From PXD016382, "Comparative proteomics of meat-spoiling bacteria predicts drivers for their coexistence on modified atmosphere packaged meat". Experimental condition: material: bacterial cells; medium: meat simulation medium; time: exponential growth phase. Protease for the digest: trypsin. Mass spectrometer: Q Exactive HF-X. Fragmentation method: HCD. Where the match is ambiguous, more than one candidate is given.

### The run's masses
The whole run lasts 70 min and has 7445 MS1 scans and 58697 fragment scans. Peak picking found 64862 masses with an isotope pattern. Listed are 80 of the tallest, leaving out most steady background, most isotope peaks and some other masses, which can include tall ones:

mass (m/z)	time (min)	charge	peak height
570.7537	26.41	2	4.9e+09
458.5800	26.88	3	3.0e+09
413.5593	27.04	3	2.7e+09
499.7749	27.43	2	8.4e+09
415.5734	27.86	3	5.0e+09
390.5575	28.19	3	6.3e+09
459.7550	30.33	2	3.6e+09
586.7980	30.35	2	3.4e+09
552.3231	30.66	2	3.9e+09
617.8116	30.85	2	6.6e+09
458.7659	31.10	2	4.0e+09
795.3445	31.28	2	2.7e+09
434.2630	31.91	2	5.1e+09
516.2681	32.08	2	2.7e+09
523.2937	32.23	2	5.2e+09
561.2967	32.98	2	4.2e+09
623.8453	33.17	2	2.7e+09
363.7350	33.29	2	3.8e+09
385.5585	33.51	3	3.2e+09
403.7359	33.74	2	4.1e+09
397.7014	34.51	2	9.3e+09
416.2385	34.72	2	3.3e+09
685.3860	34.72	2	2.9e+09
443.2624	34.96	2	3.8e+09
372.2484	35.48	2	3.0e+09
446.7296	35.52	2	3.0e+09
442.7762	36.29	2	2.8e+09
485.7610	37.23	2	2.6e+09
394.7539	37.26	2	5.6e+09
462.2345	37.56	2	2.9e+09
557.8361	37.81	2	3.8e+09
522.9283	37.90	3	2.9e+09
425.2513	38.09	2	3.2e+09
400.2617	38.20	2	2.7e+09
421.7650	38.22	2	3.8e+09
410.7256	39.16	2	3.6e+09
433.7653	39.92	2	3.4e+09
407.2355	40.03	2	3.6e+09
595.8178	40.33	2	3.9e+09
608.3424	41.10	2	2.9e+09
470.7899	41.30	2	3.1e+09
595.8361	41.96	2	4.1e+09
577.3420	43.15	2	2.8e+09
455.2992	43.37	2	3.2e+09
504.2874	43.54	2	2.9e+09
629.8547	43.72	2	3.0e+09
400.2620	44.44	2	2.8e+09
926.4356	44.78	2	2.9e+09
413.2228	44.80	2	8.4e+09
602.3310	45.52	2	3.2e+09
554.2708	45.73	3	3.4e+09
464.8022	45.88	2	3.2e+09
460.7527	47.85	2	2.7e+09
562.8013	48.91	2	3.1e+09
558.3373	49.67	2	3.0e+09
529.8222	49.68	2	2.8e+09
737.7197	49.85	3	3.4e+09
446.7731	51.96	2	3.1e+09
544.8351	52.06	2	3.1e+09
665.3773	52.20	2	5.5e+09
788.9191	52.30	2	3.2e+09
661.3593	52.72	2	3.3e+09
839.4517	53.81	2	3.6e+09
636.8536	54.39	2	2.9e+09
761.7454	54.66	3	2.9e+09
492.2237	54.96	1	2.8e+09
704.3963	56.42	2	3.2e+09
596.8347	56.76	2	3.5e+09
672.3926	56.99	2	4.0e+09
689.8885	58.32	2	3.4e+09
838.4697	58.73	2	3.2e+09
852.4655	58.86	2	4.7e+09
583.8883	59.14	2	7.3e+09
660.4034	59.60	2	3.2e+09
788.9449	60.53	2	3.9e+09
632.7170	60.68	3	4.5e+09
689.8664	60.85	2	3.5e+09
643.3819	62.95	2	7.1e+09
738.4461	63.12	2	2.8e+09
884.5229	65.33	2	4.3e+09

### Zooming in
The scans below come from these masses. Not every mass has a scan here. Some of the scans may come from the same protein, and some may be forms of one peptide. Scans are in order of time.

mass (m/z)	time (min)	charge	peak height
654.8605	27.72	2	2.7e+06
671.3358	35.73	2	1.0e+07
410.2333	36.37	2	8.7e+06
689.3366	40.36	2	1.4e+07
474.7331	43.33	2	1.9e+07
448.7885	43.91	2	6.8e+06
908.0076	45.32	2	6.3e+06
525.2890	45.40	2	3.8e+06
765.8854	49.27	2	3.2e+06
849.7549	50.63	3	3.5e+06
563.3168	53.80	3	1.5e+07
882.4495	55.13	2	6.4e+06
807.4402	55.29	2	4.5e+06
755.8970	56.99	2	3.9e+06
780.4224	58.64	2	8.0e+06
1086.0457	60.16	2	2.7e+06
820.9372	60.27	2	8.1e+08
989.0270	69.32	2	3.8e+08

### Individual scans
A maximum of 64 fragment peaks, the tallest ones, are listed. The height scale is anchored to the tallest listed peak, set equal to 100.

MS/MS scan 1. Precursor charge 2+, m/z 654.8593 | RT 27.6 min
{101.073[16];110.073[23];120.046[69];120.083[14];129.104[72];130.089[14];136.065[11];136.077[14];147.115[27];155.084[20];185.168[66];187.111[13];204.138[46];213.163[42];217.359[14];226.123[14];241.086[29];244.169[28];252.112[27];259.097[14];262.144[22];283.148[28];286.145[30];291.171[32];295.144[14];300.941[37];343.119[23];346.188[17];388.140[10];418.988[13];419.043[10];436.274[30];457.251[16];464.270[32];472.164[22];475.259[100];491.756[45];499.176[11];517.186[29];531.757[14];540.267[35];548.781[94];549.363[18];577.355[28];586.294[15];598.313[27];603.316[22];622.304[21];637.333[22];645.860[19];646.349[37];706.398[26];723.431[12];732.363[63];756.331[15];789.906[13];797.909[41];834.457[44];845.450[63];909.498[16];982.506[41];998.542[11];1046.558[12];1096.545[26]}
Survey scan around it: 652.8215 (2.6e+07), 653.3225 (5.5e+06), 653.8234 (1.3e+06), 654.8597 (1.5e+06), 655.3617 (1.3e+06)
Potential peptides:
1) LVNHLEQPSSGK [99%]
Assignments: immonium Q 101.073, immonium H 110.073, y1-H2O+ 129.104, y1-NH3+ 130.089, y1+ 147.115, a2+ 185.168, y2-NH3+ 187.111, y2+ 204.138, b2+ 213.163, internal QP 226.123, internal NH 252.112, y3+ 291.171, a4+ 436.274, b8-H2O++ 457.251, b4+ 464.270, y5+ 475.259, y9++ 491.756, y10-NH3++ 540.267, y10++ 548.781, b5+ 577.355, y6-NH3+ 586.294, y11++ 598.313, y6+ 603.316, prec-H2O++ 645.860, prec-NH3++ 646.349, b6+ 706.398, y7+ 732.363, b7+ 834.457, y8+ 845.450, y9+ 982.506, y10+ 1096.545

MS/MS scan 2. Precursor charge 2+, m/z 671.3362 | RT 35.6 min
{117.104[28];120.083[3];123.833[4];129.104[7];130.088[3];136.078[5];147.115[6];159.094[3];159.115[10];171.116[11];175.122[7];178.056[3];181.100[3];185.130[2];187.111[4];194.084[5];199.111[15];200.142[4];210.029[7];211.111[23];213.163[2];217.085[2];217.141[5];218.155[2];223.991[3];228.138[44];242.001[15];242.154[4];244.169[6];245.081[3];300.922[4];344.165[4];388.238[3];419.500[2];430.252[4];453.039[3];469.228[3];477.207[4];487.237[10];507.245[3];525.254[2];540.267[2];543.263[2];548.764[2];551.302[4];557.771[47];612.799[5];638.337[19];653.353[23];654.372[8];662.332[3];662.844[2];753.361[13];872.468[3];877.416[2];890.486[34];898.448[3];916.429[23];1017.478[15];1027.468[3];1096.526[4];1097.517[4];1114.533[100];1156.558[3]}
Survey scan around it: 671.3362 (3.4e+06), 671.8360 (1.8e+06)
Potential peptides:
1) VQPTYDSYVNR [99%]
Assignments: immonium Y 136.078, internal PT-CO 171.116, y1+ 175.122, internal PT-H2O 181.100, internal PT 199.111, a2+ 200.142, b2-NH3+ 211.111, b2+ 228.138, y3+ 388.238, internal PTYD 477.207, y9-H2O++ 548.764, y4+ 551.302, y9++ 557.771, y10-H2O++ 612.799, y5+ 638.337, prec-H2O++ 662.332, y6+ 753.361, y7+ 916.429, y8+ 1017.478, y9-H2O+ 1096.526, y9+ 1114.533

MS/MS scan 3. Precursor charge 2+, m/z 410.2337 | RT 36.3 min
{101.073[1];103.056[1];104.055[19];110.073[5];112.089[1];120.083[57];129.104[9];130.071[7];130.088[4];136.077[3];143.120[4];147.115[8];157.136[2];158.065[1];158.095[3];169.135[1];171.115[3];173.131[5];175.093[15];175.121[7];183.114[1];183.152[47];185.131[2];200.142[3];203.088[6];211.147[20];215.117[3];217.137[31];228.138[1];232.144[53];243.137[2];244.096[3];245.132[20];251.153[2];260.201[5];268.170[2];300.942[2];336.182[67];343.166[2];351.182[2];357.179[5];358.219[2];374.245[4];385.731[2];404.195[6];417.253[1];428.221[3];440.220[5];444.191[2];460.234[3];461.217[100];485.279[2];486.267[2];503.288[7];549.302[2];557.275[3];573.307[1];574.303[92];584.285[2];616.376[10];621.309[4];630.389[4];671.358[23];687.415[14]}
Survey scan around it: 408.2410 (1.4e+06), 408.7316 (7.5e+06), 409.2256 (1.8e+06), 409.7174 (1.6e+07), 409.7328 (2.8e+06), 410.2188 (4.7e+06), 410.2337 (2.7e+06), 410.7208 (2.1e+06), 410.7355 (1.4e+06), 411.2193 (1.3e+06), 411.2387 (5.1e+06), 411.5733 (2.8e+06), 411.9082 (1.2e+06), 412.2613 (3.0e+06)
Potential peptides:
1) MAIENIK isolated at M+1 [90%]
Assignments: immonium M 104.055, y1-H2O+ 129.104, y1-NH3+ 130.088, y1+ 147.115, a2+ 175.093, b2+ 203.088, y2+ 260.201, y3+ 374.245, y4-H2O+ 485.279, y4-NH3+ 486.267, y4+ 503.288, y5+ 616.376, y6+ 687.415

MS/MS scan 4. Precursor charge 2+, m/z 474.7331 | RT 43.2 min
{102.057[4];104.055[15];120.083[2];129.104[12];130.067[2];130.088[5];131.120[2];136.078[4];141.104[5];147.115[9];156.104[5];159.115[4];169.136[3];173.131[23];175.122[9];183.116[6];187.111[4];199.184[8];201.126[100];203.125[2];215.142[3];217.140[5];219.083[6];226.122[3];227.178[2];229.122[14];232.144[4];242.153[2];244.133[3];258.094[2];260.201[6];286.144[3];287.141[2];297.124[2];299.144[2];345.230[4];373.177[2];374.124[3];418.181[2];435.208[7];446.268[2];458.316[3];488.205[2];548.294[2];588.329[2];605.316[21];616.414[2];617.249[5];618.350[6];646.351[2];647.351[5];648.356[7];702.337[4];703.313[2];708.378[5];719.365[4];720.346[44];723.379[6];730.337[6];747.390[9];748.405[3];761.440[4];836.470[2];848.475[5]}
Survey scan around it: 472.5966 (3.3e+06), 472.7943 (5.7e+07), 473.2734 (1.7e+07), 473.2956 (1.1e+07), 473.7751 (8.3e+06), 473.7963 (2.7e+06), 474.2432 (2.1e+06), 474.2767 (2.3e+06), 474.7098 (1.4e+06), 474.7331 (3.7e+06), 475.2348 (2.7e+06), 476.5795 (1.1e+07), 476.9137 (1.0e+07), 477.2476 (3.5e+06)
Potential peptides:
1) DIDGLMER [99%]
Assignments: immonium E 102.057, immonium M 104.055, y1+ 175.122, a2+ 201.126, b2+ 229.122, internal IDG 286.144, y2-NH3+ 287.141, y3-NH3+ 418.181, y3+ 435.208, y4+ 548.294, y5+ 605.316, y6-H2O+ 702.337, y6-NH3+ 703.313, y6+ 720.346

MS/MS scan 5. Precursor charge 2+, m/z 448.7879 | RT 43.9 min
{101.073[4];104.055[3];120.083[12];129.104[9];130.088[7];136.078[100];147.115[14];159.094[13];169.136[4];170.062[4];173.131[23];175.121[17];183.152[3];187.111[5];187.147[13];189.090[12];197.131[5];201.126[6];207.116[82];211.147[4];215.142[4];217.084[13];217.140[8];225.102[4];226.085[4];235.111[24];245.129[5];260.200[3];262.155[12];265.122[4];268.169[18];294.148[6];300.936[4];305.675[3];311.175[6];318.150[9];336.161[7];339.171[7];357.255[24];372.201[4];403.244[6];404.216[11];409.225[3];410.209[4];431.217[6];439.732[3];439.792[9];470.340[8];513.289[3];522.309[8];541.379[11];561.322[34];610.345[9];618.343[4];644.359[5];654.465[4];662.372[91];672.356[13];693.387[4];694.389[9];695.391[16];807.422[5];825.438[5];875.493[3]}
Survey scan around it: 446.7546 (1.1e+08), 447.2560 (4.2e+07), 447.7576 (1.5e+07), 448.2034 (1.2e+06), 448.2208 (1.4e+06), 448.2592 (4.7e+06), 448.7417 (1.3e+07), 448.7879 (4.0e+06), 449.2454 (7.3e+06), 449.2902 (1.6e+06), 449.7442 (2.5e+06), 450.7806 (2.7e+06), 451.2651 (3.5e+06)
Potential peptides:
1) QNIALPLK [90%]
Assignments: a1+ 101.073, y1-H2O+ 129.104, y1-NH3+ 130.088, y1+ 147.115, b2-H2O+ 225.102, b2-NH3+ 226.085, y2+ 260.200, b3-NH3+ 339.171, y3+ 357.255, b4-H2O+ 409.225, b4-NH3+ 410.209, y4+ 470.340, b5-H2O+ 522.309, y5+ 541.379, y6+ 654.465

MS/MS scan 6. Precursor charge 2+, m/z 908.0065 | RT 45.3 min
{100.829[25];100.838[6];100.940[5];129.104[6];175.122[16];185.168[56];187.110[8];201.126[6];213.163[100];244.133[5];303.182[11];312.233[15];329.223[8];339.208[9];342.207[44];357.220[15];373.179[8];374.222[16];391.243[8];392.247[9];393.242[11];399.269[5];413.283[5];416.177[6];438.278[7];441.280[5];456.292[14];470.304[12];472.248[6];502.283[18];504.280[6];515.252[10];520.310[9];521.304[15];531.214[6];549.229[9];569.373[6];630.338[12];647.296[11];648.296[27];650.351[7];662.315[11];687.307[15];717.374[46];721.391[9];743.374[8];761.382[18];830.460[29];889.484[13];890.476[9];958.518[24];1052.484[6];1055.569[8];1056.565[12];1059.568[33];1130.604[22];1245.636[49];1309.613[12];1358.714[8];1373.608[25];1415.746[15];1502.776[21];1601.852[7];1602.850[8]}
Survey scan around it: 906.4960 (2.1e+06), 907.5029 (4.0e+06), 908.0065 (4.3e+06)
Potential peptides:
1) VIVSGIDATQLSQQAQR isolated at M+1 [99%]
Assignments: y1+ 175.122, a2+ 185.168, internal VS 187.110, internal LS 201.126, b2+ 213.163, internal VSG 244.133, y2+ 303.182, b3+ 312.233, internal IVSG 357.220, internal SGID 373.179, y3+ 374.222, b4+ 399.269, b5-H2O+ 438.278, b5+ 456.292, y4+ 502.283, b6+ 569.373, y5+ 630.338, y6+ 717.374, y14-NH3++ 743.374, y7+ 830.460, y8+ 958.518, y9+ 1059.568, y10+ 1130.604, y11+ 1245.636, y12+ 1358.714, y13+ 1415.746, y14+ 1502.776, y15+ 1601.852, y15+ iso1 1602.850

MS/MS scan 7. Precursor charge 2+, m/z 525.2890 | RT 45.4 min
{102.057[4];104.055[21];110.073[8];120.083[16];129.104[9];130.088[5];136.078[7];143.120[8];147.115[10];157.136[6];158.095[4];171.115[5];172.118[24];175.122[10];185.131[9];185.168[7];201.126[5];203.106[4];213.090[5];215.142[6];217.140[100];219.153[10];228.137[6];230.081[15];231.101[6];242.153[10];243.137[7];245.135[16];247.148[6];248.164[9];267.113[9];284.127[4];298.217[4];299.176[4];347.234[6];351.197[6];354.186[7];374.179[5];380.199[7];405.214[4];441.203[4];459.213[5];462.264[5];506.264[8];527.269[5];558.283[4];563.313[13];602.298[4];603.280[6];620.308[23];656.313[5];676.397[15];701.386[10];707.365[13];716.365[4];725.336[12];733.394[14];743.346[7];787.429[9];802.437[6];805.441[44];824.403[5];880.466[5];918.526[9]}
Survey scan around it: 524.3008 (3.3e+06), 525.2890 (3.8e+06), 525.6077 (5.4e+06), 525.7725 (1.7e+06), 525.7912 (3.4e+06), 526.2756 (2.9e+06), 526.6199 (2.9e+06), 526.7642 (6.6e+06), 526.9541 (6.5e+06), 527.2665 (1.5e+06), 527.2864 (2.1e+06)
Potential peptides:
1) MIELTDVTK [99%]
Assignments: immonium E 102.057, immonium M 104.055, y1-H2O+ 129.104, y1-NH3+ 130.088, y1+ 147.115, internal VT 201.126, internal LT 215.142, a2+ 217.140, internal IE 243.137, b2+ 245.135, y2+ 248.164, y3+ 347.234, b3+ 374.179, internal ELTD 459.213, y4+ 462.264, y5+ 563.313, y6+ 676.397, y7-H2O+ 787.429, y7+ 805.441, y8+ 918.526
Further peaks fit a co-eluting peptide: HEIFESVINTTER, charge 3, m/z 525.61; its peaks: y1+ 175.122, b2+ 267.113, b3+ 380.199, y3+ 405.214, y4+ 506.264, b4+ 527.269, y5+ 620.308, b5+ 656.313, y6+ 733.394, b6+ 743.346

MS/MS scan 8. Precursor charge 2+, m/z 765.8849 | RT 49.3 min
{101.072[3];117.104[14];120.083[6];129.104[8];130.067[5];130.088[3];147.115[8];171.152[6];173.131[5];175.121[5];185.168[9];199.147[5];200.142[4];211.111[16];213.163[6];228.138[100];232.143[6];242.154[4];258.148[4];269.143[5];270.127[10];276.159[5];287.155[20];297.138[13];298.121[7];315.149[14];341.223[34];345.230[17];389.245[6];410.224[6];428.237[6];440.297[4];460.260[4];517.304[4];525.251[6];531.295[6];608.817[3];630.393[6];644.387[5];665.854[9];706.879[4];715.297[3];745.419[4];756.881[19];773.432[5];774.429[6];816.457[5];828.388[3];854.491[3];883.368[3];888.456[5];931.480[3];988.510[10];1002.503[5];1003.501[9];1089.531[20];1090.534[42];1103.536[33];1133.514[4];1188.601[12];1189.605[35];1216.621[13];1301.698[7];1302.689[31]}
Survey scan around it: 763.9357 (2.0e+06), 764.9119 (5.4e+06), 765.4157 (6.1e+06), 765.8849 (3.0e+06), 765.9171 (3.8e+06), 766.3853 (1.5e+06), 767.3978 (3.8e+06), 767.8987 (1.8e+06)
Potential peptides:
1) QWIN(+0.98)GDADLQLEK [99%]
Assignments: a1+ 101.072, y1-H2O+ 129.104, y1-NH3+ 130.088, y1+ 147.115, y2-H2O+ 258.148, y2+ 276.159, a2+ 287.155, b2-H2O+ 297.138, b2-NH3+ 298.121, b2+ 315.149, y3+ 389.245, b3-H2O+ 410.224, b3+ 428.237, y4+ 517.304, b4-H2O+ 525.251, y11++ 608.817, y5+ 630.393, y6+ 745.419, prec-H2O++ 756.881, y7+ 816.457, b8-H2O+ 883.368, y8+ 931.480, y9+ 988.510, y10+ 1103.536, y11+ 1216.621

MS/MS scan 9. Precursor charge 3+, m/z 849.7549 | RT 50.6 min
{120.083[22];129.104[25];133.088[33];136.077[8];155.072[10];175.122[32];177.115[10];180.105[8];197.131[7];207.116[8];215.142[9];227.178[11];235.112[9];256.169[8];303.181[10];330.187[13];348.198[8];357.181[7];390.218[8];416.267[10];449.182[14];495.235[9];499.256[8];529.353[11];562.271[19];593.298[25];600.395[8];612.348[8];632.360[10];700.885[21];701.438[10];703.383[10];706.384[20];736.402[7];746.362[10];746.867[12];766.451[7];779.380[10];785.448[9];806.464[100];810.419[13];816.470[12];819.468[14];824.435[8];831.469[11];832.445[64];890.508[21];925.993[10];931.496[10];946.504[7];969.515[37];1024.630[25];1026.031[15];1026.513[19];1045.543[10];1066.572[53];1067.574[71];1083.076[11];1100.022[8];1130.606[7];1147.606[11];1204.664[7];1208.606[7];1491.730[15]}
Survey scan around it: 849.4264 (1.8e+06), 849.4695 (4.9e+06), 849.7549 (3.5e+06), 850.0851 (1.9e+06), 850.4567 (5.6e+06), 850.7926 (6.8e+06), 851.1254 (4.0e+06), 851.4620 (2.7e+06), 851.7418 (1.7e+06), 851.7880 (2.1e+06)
Potential peptides:
1) FSLM(+15.99)C(+57.02)SAIKPADYNDDTALLQR isolated at M+2 [99%]
Assignments: immonium F 120.083, immonium Y 136.077, y1+ 175.122, a2+ 207.116, b2+ 235.112, y2+ 303.181, b3-H2O+ 330.187, b3+ 348.198, y3+ 416.267, b4+ 495.235, y4+ 529.353, y5+ 600.395, y6+ 701.438, y13++ 746.362, y13++ iso1 746.867, y14++ 810.419, y7+ 816.470, y8+ 931.496, y9+ 1045.543, y10+ 1208.606, y13+ 1491.730

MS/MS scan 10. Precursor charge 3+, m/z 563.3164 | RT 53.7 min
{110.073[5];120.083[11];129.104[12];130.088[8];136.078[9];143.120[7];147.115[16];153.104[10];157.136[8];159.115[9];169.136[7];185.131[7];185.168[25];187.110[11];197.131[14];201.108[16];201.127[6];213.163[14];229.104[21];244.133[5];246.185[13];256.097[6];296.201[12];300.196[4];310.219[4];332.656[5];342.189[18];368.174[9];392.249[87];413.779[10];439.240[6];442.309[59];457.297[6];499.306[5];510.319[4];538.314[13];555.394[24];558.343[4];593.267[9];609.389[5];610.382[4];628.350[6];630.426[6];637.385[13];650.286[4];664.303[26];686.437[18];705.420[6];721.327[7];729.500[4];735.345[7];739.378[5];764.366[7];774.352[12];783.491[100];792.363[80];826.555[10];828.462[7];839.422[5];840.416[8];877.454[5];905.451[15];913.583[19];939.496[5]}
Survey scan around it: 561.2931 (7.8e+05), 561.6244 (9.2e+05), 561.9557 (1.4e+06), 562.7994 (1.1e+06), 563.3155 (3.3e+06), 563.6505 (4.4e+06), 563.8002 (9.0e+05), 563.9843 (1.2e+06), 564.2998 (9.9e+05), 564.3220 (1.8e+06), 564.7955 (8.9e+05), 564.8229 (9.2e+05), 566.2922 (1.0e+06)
Potential peptides:
1) KDDYAAAGIPMLPVVK [99%]
Assignments: y1-H2O+ 129.104, y1-NH3+ 130.088, immonium Y 136.078, y1+ 147.115, internal PV-CO 169.136, internal PV 197.131, internal PM-CO 201.108, internal PM 229.104, b2+ 244.133, y2+ 246.185, internal PVV 296.201, internal LPV 310.219, b6++ 332.656, internal IPM 342.189, b7++ 368.174, y7++ 392.249, y4+ 442.309, internal PMLPV 538.314, y5+ 555.394, b5+ 593.267, internal PMLPVV 637.385, b6+ 664.303, y6+ 686.437, b7+ 735.345, a8+ 764.366, b8-H2O+ 774.352, y7+ 783.491, b8+ 792.363, a9+ 877.454, b9+ 905.451

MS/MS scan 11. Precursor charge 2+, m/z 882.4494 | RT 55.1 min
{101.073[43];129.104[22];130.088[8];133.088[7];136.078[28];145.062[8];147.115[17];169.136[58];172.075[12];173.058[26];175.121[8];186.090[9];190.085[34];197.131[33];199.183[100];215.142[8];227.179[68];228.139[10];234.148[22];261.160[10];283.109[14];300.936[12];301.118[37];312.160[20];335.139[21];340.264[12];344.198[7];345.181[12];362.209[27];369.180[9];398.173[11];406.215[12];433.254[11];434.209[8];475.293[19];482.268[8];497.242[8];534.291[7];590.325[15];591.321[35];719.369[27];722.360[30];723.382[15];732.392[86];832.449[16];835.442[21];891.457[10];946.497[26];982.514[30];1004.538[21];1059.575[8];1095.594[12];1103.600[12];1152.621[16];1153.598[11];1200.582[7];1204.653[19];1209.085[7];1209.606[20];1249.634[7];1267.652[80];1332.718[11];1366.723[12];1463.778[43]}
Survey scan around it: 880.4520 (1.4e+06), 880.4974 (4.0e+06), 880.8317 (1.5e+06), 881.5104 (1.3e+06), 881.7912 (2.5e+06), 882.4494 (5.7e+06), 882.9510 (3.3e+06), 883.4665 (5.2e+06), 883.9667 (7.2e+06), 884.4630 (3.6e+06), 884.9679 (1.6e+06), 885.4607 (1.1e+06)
Potential peptides:
1) DGQPVN(+0.98)GLFLMGTATNK [99%]
Assignments: immonium Q 101.073, y1-H2O+ 129.104, y1-NH3+ 130.088, a2+ 145.062, y1+ 147.115, internal PV-CO 169.136, b2+ 173.058, internal GQ 186.090, internal PV 197.131, y2+ 261.160, b3-H2O+ 283.109, b3+ 301.118, internal PVN(+0.98) 312.160, y3-H2O+ 344.198, y3-NH3+ 345.181, y3+ 362.209, internal PVN(+0.98)G 369.180, b4+ 398.173, internal PVN(+0.98)GL 482.268, b5+ 497.242, y5+ 534.291, y6+ 591.321, y7+ 722.360, y14-H2O++ 723.382, y14++ 732.392, y8+ 835.442, y9+ 982.514, y10+ 1095.594, y11+ 1152.621, y12-H2O+ 1249.634, y12+ 1267.652, y13+ 1366.723, y14+ 1463.778

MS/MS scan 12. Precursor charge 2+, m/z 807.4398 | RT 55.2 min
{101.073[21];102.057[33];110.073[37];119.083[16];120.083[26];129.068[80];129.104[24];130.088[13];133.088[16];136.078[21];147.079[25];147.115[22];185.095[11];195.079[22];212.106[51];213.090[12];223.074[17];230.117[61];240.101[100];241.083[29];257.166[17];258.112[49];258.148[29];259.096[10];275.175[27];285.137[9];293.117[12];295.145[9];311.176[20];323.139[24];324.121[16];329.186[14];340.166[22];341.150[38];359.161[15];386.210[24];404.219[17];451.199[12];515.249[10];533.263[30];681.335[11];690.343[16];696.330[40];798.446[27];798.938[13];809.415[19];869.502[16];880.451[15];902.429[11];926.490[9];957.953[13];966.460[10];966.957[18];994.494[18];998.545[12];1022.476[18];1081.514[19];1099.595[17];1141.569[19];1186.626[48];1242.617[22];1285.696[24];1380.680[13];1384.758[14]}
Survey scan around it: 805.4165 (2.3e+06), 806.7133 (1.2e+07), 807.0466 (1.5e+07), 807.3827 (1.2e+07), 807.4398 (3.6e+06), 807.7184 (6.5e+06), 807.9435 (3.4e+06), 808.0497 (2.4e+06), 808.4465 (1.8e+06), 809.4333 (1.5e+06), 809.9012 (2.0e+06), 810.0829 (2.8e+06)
Potential peptides:
1) QTVVSTEAYYLLAR [98%]
Assignments: a1+ 101.073, immonium E 102.057, immonium Y 136.078, b2-H2O+ 212.106, b2-NH3+ 213.090, b2+ 230.117, b3-H2O+ 311.176, b3+ 329.186, y7+ 869.502, y8+ 998.545, y9+ 1099.595, y10+ 1186.626, y11+ 1285.696, y12+ 1384.758
Further peaks fit a co-eluting peptide: EQTQEEFFHTFNALYEEQK, charge 3, m/z 806.71; its peaks: y1+ 147.115, b2+ 258.112, y2+ 275.175, b3+ 359.161, y3+ 404.219, y4+ 533.263, y5+ 696.330, y6+ 809.415, y7+ 880.451, y8+ 994.494, y9+ 1141.569, y10+ 1242.617

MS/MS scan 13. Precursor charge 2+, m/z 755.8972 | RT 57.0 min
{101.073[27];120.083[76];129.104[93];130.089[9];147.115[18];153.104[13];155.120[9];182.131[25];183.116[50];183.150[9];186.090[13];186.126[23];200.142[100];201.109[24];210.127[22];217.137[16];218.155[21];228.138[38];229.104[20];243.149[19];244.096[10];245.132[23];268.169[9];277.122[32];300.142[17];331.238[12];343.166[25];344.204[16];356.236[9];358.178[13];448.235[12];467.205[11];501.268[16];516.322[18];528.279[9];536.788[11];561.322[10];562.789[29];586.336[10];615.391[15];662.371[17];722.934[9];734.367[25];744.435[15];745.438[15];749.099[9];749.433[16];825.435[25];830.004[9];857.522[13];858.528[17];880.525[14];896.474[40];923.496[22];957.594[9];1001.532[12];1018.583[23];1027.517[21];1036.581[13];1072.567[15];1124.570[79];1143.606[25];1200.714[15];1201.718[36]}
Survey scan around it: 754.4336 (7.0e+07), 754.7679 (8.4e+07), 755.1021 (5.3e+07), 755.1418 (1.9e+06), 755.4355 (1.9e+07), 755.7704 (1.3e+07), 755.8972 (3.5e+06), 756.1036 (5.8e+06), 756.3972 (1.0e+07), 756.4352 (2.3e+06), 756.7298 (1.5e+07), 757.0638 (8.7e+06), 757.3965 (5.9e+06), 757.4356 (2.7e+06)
Potential peptides:
1) VDQMLSFVNLTDK isolated at M+1 [45%]
Assignments: immonium F 120.083, y1-NH3+ 130.089, y1+ 147.115, b3+ 343.166, y8+ 923.496, y9+ 1036.581

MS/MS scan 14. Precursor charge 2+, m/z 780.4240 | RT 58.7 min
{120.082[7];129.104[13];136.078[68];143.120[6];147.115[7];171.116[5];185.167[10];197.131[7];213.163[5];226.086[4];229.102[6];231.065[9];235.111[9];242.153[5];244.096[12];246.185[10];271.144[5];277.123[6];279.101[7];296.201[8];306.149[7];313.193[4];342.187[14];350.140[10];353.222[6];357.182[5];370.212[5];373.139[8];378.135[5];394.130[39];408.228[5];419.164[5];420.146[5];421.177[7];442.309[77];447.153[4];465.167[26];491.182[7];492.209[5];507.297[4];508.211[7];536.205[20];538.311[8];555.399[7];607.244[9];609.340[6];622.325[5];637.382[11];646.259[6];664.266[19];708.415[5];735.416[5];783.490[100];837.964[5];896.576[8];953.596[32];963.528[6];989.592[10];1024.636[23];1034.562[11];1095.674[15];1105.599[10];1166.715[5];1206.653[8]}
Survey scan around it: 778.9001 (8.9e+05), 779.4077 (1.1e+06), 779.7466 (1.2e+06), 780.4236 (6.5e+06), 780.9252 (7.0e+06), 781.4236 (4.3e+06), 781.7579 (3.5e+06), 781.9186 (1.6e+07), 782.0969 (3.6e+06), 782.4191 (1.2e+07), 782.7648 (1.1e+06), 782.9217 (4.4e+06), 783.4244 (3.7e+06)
Against scan 10, the neutral mass is about 128.09 Da lighter. The peaks in common include that scan's y1+, y2+, y4+, y5+ and y7+. Moved by the same mass: that scan's b5+ to 465.167 (b4+ here), b6+ to 536.205 (b5+ here), b7+ to 607.244 (b6+ here), b8+ to 664.266 (b7+ here).
Potential peptides:
1) DDYAAAGIPMLPVVK [99%]
Assignments: y1-H2O+ 129.104, immonium Y 136.078, internal GI-CO 143.120, y1+ 147.115, internal GI 171.116, internal PV 197.131, internal PM 229.102, b2+ 231.065, internal YA 235.111, internal AGI 242.153, y2+ 246.185, internal AAAG 271.144, internal DY 279.101, internal PVV 296.201, internal YAA 306.149, internal AAGI 313.193, internal IPM 342.187, internal DYA 350.140, b3+ 394.130, internal DYAA 421.177, y4+ 442.309, b4-H2O+ 447.153, b4+ 465.167, a5+ 508.211, b5+ 536.205, internal PMLPV 538.311, y5+ 555.399, b6+ 607.244, internal PMLPVV 637.382, b7-H2O+ 646.259, b7+ 664.266, y7+ 783.490, y8+ 896.576, y9+ 953.596, y10+ 1024.636, y11+ 1095.674, y12+ 1166.715

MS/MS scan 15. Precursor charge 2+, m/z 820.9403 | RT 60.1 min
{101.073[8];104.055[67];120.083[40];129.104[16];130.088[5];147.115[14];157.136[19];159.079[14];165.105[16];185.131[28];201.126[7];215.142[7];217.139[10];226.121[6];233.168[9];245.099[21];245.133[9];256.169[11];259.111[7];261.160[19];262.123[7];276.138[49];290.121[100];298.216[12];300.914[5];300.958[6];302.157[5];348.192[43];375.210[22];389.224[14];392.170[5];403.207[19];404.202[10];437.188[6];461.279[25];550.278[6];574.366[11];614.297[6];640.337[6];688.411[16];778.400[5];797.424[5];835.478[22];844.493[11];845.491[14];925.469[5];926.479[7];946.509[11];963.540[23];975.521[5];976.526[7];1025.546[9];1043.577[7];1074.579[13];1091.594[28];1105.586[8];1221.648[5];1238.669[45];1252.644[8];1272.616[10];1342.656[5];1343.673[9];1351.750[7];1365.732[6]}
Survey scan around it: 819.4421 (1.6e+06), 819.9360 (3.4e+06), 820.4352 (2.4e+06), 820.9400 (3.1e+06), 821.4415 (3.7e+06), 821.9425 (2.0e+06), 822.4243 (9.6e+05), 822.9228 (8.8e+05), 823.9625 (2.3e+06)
Potential peptides:
1) TGMIFQQFNLLSNK [99%]
Assignments: immonium Q 101.073, immonium M 104.055, immonium F 120.083, y1-H2O+ 129.104, y1-NH3+ 130.088, y1+ 147.115, b2+ 159.079, internal LS 201.126, internal MI-CO 217.139, internal MI 245.133, y2+ 261.160, a3+ 262.123, internal FQ 276.138, b3+ 290.121, internal GMI 302.157, y3+ 348.192, a4+ 375.210, internal IFQ 389.224, b4+ 403.207, y4+ 461.279, b5+ 550.278, y5+ 574.366, y6+ 688.411, y7+ 835.478, y8-NH3+ 946.509, y8+ 963.540, y9-NH3+ 1074.579, y9+ 1091.594, y10-NH3+ 1221.648, y10+ 1238.669, y11+ 1351.750

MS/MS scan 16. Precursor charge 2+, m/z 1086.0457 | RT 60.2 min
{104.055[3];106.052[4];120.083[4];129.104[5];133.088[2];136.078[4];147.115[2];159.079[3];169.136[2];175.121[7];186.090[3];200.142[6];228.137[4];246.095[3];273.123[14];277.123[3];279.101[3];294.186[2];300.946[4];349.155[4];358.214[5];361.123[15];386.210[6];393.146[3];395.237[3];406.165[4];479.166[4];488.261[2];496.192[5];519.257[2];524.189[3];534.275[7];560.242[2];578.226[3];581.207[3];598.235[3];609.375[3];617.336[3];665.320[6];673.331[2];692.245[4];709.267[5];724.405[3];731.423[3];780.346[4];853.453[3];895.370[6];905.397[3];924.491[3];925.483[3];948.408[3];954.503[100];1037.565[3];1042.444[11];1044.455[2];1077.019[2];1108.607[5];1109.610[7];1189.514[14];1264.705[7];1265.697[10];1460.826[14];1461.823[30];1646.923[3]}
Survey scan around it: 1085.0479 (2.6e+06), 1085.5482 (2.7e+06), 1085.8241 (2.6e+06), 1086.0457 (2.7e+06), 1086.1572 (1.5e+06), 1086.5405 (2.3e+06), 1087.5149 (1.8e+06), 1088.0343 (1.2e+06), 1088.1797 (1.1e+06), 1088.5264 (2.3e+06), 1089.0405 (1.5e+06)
Potential peptides:
1) MNDYGQPVGVALAEDTLTFK isolated at M+2 [99%]
Assignments: immonium M 104.055, immonium F 120.083, y1-H2O+ 129.104, immonium Y 136.078, y1+ 147.115, b2+ 246.095, y2+ 294.186, b3+ 361.123, y3+ 395.237, a4+ 496.192, b4+ 524.189, b5+ 581.207, y5+ 609.375, b6-NH3+ 692.245, b6+ 709.267, y6+ 724.405, y7+ 853.453, b8+ 905.397, y8+ 924.491, y9+ 1037.565, b10-NH3+ 1044.455, y10+ 1108.607, y10+ iso1 1109.610, y12+ 1264.705, y14+ 1460.826, y14+ iso1 1461.823

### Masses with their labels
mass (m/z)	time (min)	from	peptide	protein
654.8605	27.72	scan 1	LVNHLEQPSSGK	Metal ABC transporter ATP-binding protein (A0A1D2LXK7)
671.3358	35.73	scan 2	VQPTYDSYVNR	Metal ABC transporter ATP-binding protein (A0A1D2LXK7)
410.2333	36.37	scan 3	MAIENIK isolated at M+1	Dihydrolipoamide acetyltransferase component of pyruvate dehydrogenase complex (A0A1D2L7B2)
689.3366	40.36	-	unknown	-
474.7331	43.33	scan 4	DIDGLMER	ctaB
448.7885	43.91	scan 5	QNIALPLK	Metal ABC transporter ATP-binding protein (A0A1D2LXK7)
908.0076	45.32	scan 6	VIVSGIDATQLSQQAQR isolated at M+1	Metal ABC transporter ATP-binding protein (A0A1D2LXK7)
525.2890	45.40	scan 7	MIELTDVTK	Metal ABC transporter ATP-binding protein (A0A1D2LXK7)
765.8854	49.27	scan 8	QWIN(+0.98)GDADLQLEK	HD domain-containing protein (A0A1D2L385)
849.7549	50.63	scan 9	FSLM(+15.99)C(+57.02)SAIKPADYNDDTALLQR isolated at M+2	HD domain-containing protein (A0A1D2L385)
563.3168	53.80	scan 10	KDDYAAAGIPMLPVVK	ctaB
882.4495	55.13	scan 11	DGQPVN(+0.98)GLFLMGTATNK	HD domain-containing protein (A0A1D2L385)
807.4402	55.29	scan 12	QTVVSTEAYYLLAR	N-acetyltransferase (A0A291BWM2)
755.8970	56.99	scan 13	VDQMLSFVNLTDK isolated at M+1 (only a guess)	Metal ABC transporter ATP-binding protein (A0A1D2LXK7), if the peptide is right
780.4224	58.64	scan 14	DDYAAAGIPMLPVVK	ctaB
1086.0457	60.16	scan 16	MNDYGQPVGVALAEDTLTFK isolated at M+2	N-acetyltransferase (A0A291BWM2)
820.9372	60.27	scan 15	TGMIFQQFNLLSNK	Metal ABC transporter ATP-binding protein (A0A1D2LXK7)
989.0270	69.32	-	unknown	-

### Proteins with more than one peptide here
- Scans 1, 2, 5, 6, 7 and 15: 6 peptides of Metal ABC transporter ATP-binding protein (CNY62_08075, A0A1D2LXK7). These scans cover residues 1-9, 50-78, 84-97, 101-108 and 227-237 of its 244 residues. Scan 13 may belong here too.
- Scans 4, 10 and 14: 3 peptides of Protoheme IX farnesyltransferase (ctaB, A0A1D2K4I8). These scans cover residues 83-90 and 204-219 of its 302 residues.
- Scans 8, 9 and 11: 3 peptides of HD domain-containing protein (BTBSAS_60087, A0A1D2L385). These scans cover residues 63-79, 98-110 and 133-154 of its 420 residues.
- Scans 12 and 16: 2 peptides of N-acetyltransferase (CNY62_03755, A0A291BWM2). These scans cover residues 31-50 and 157-170 of its 259 residues.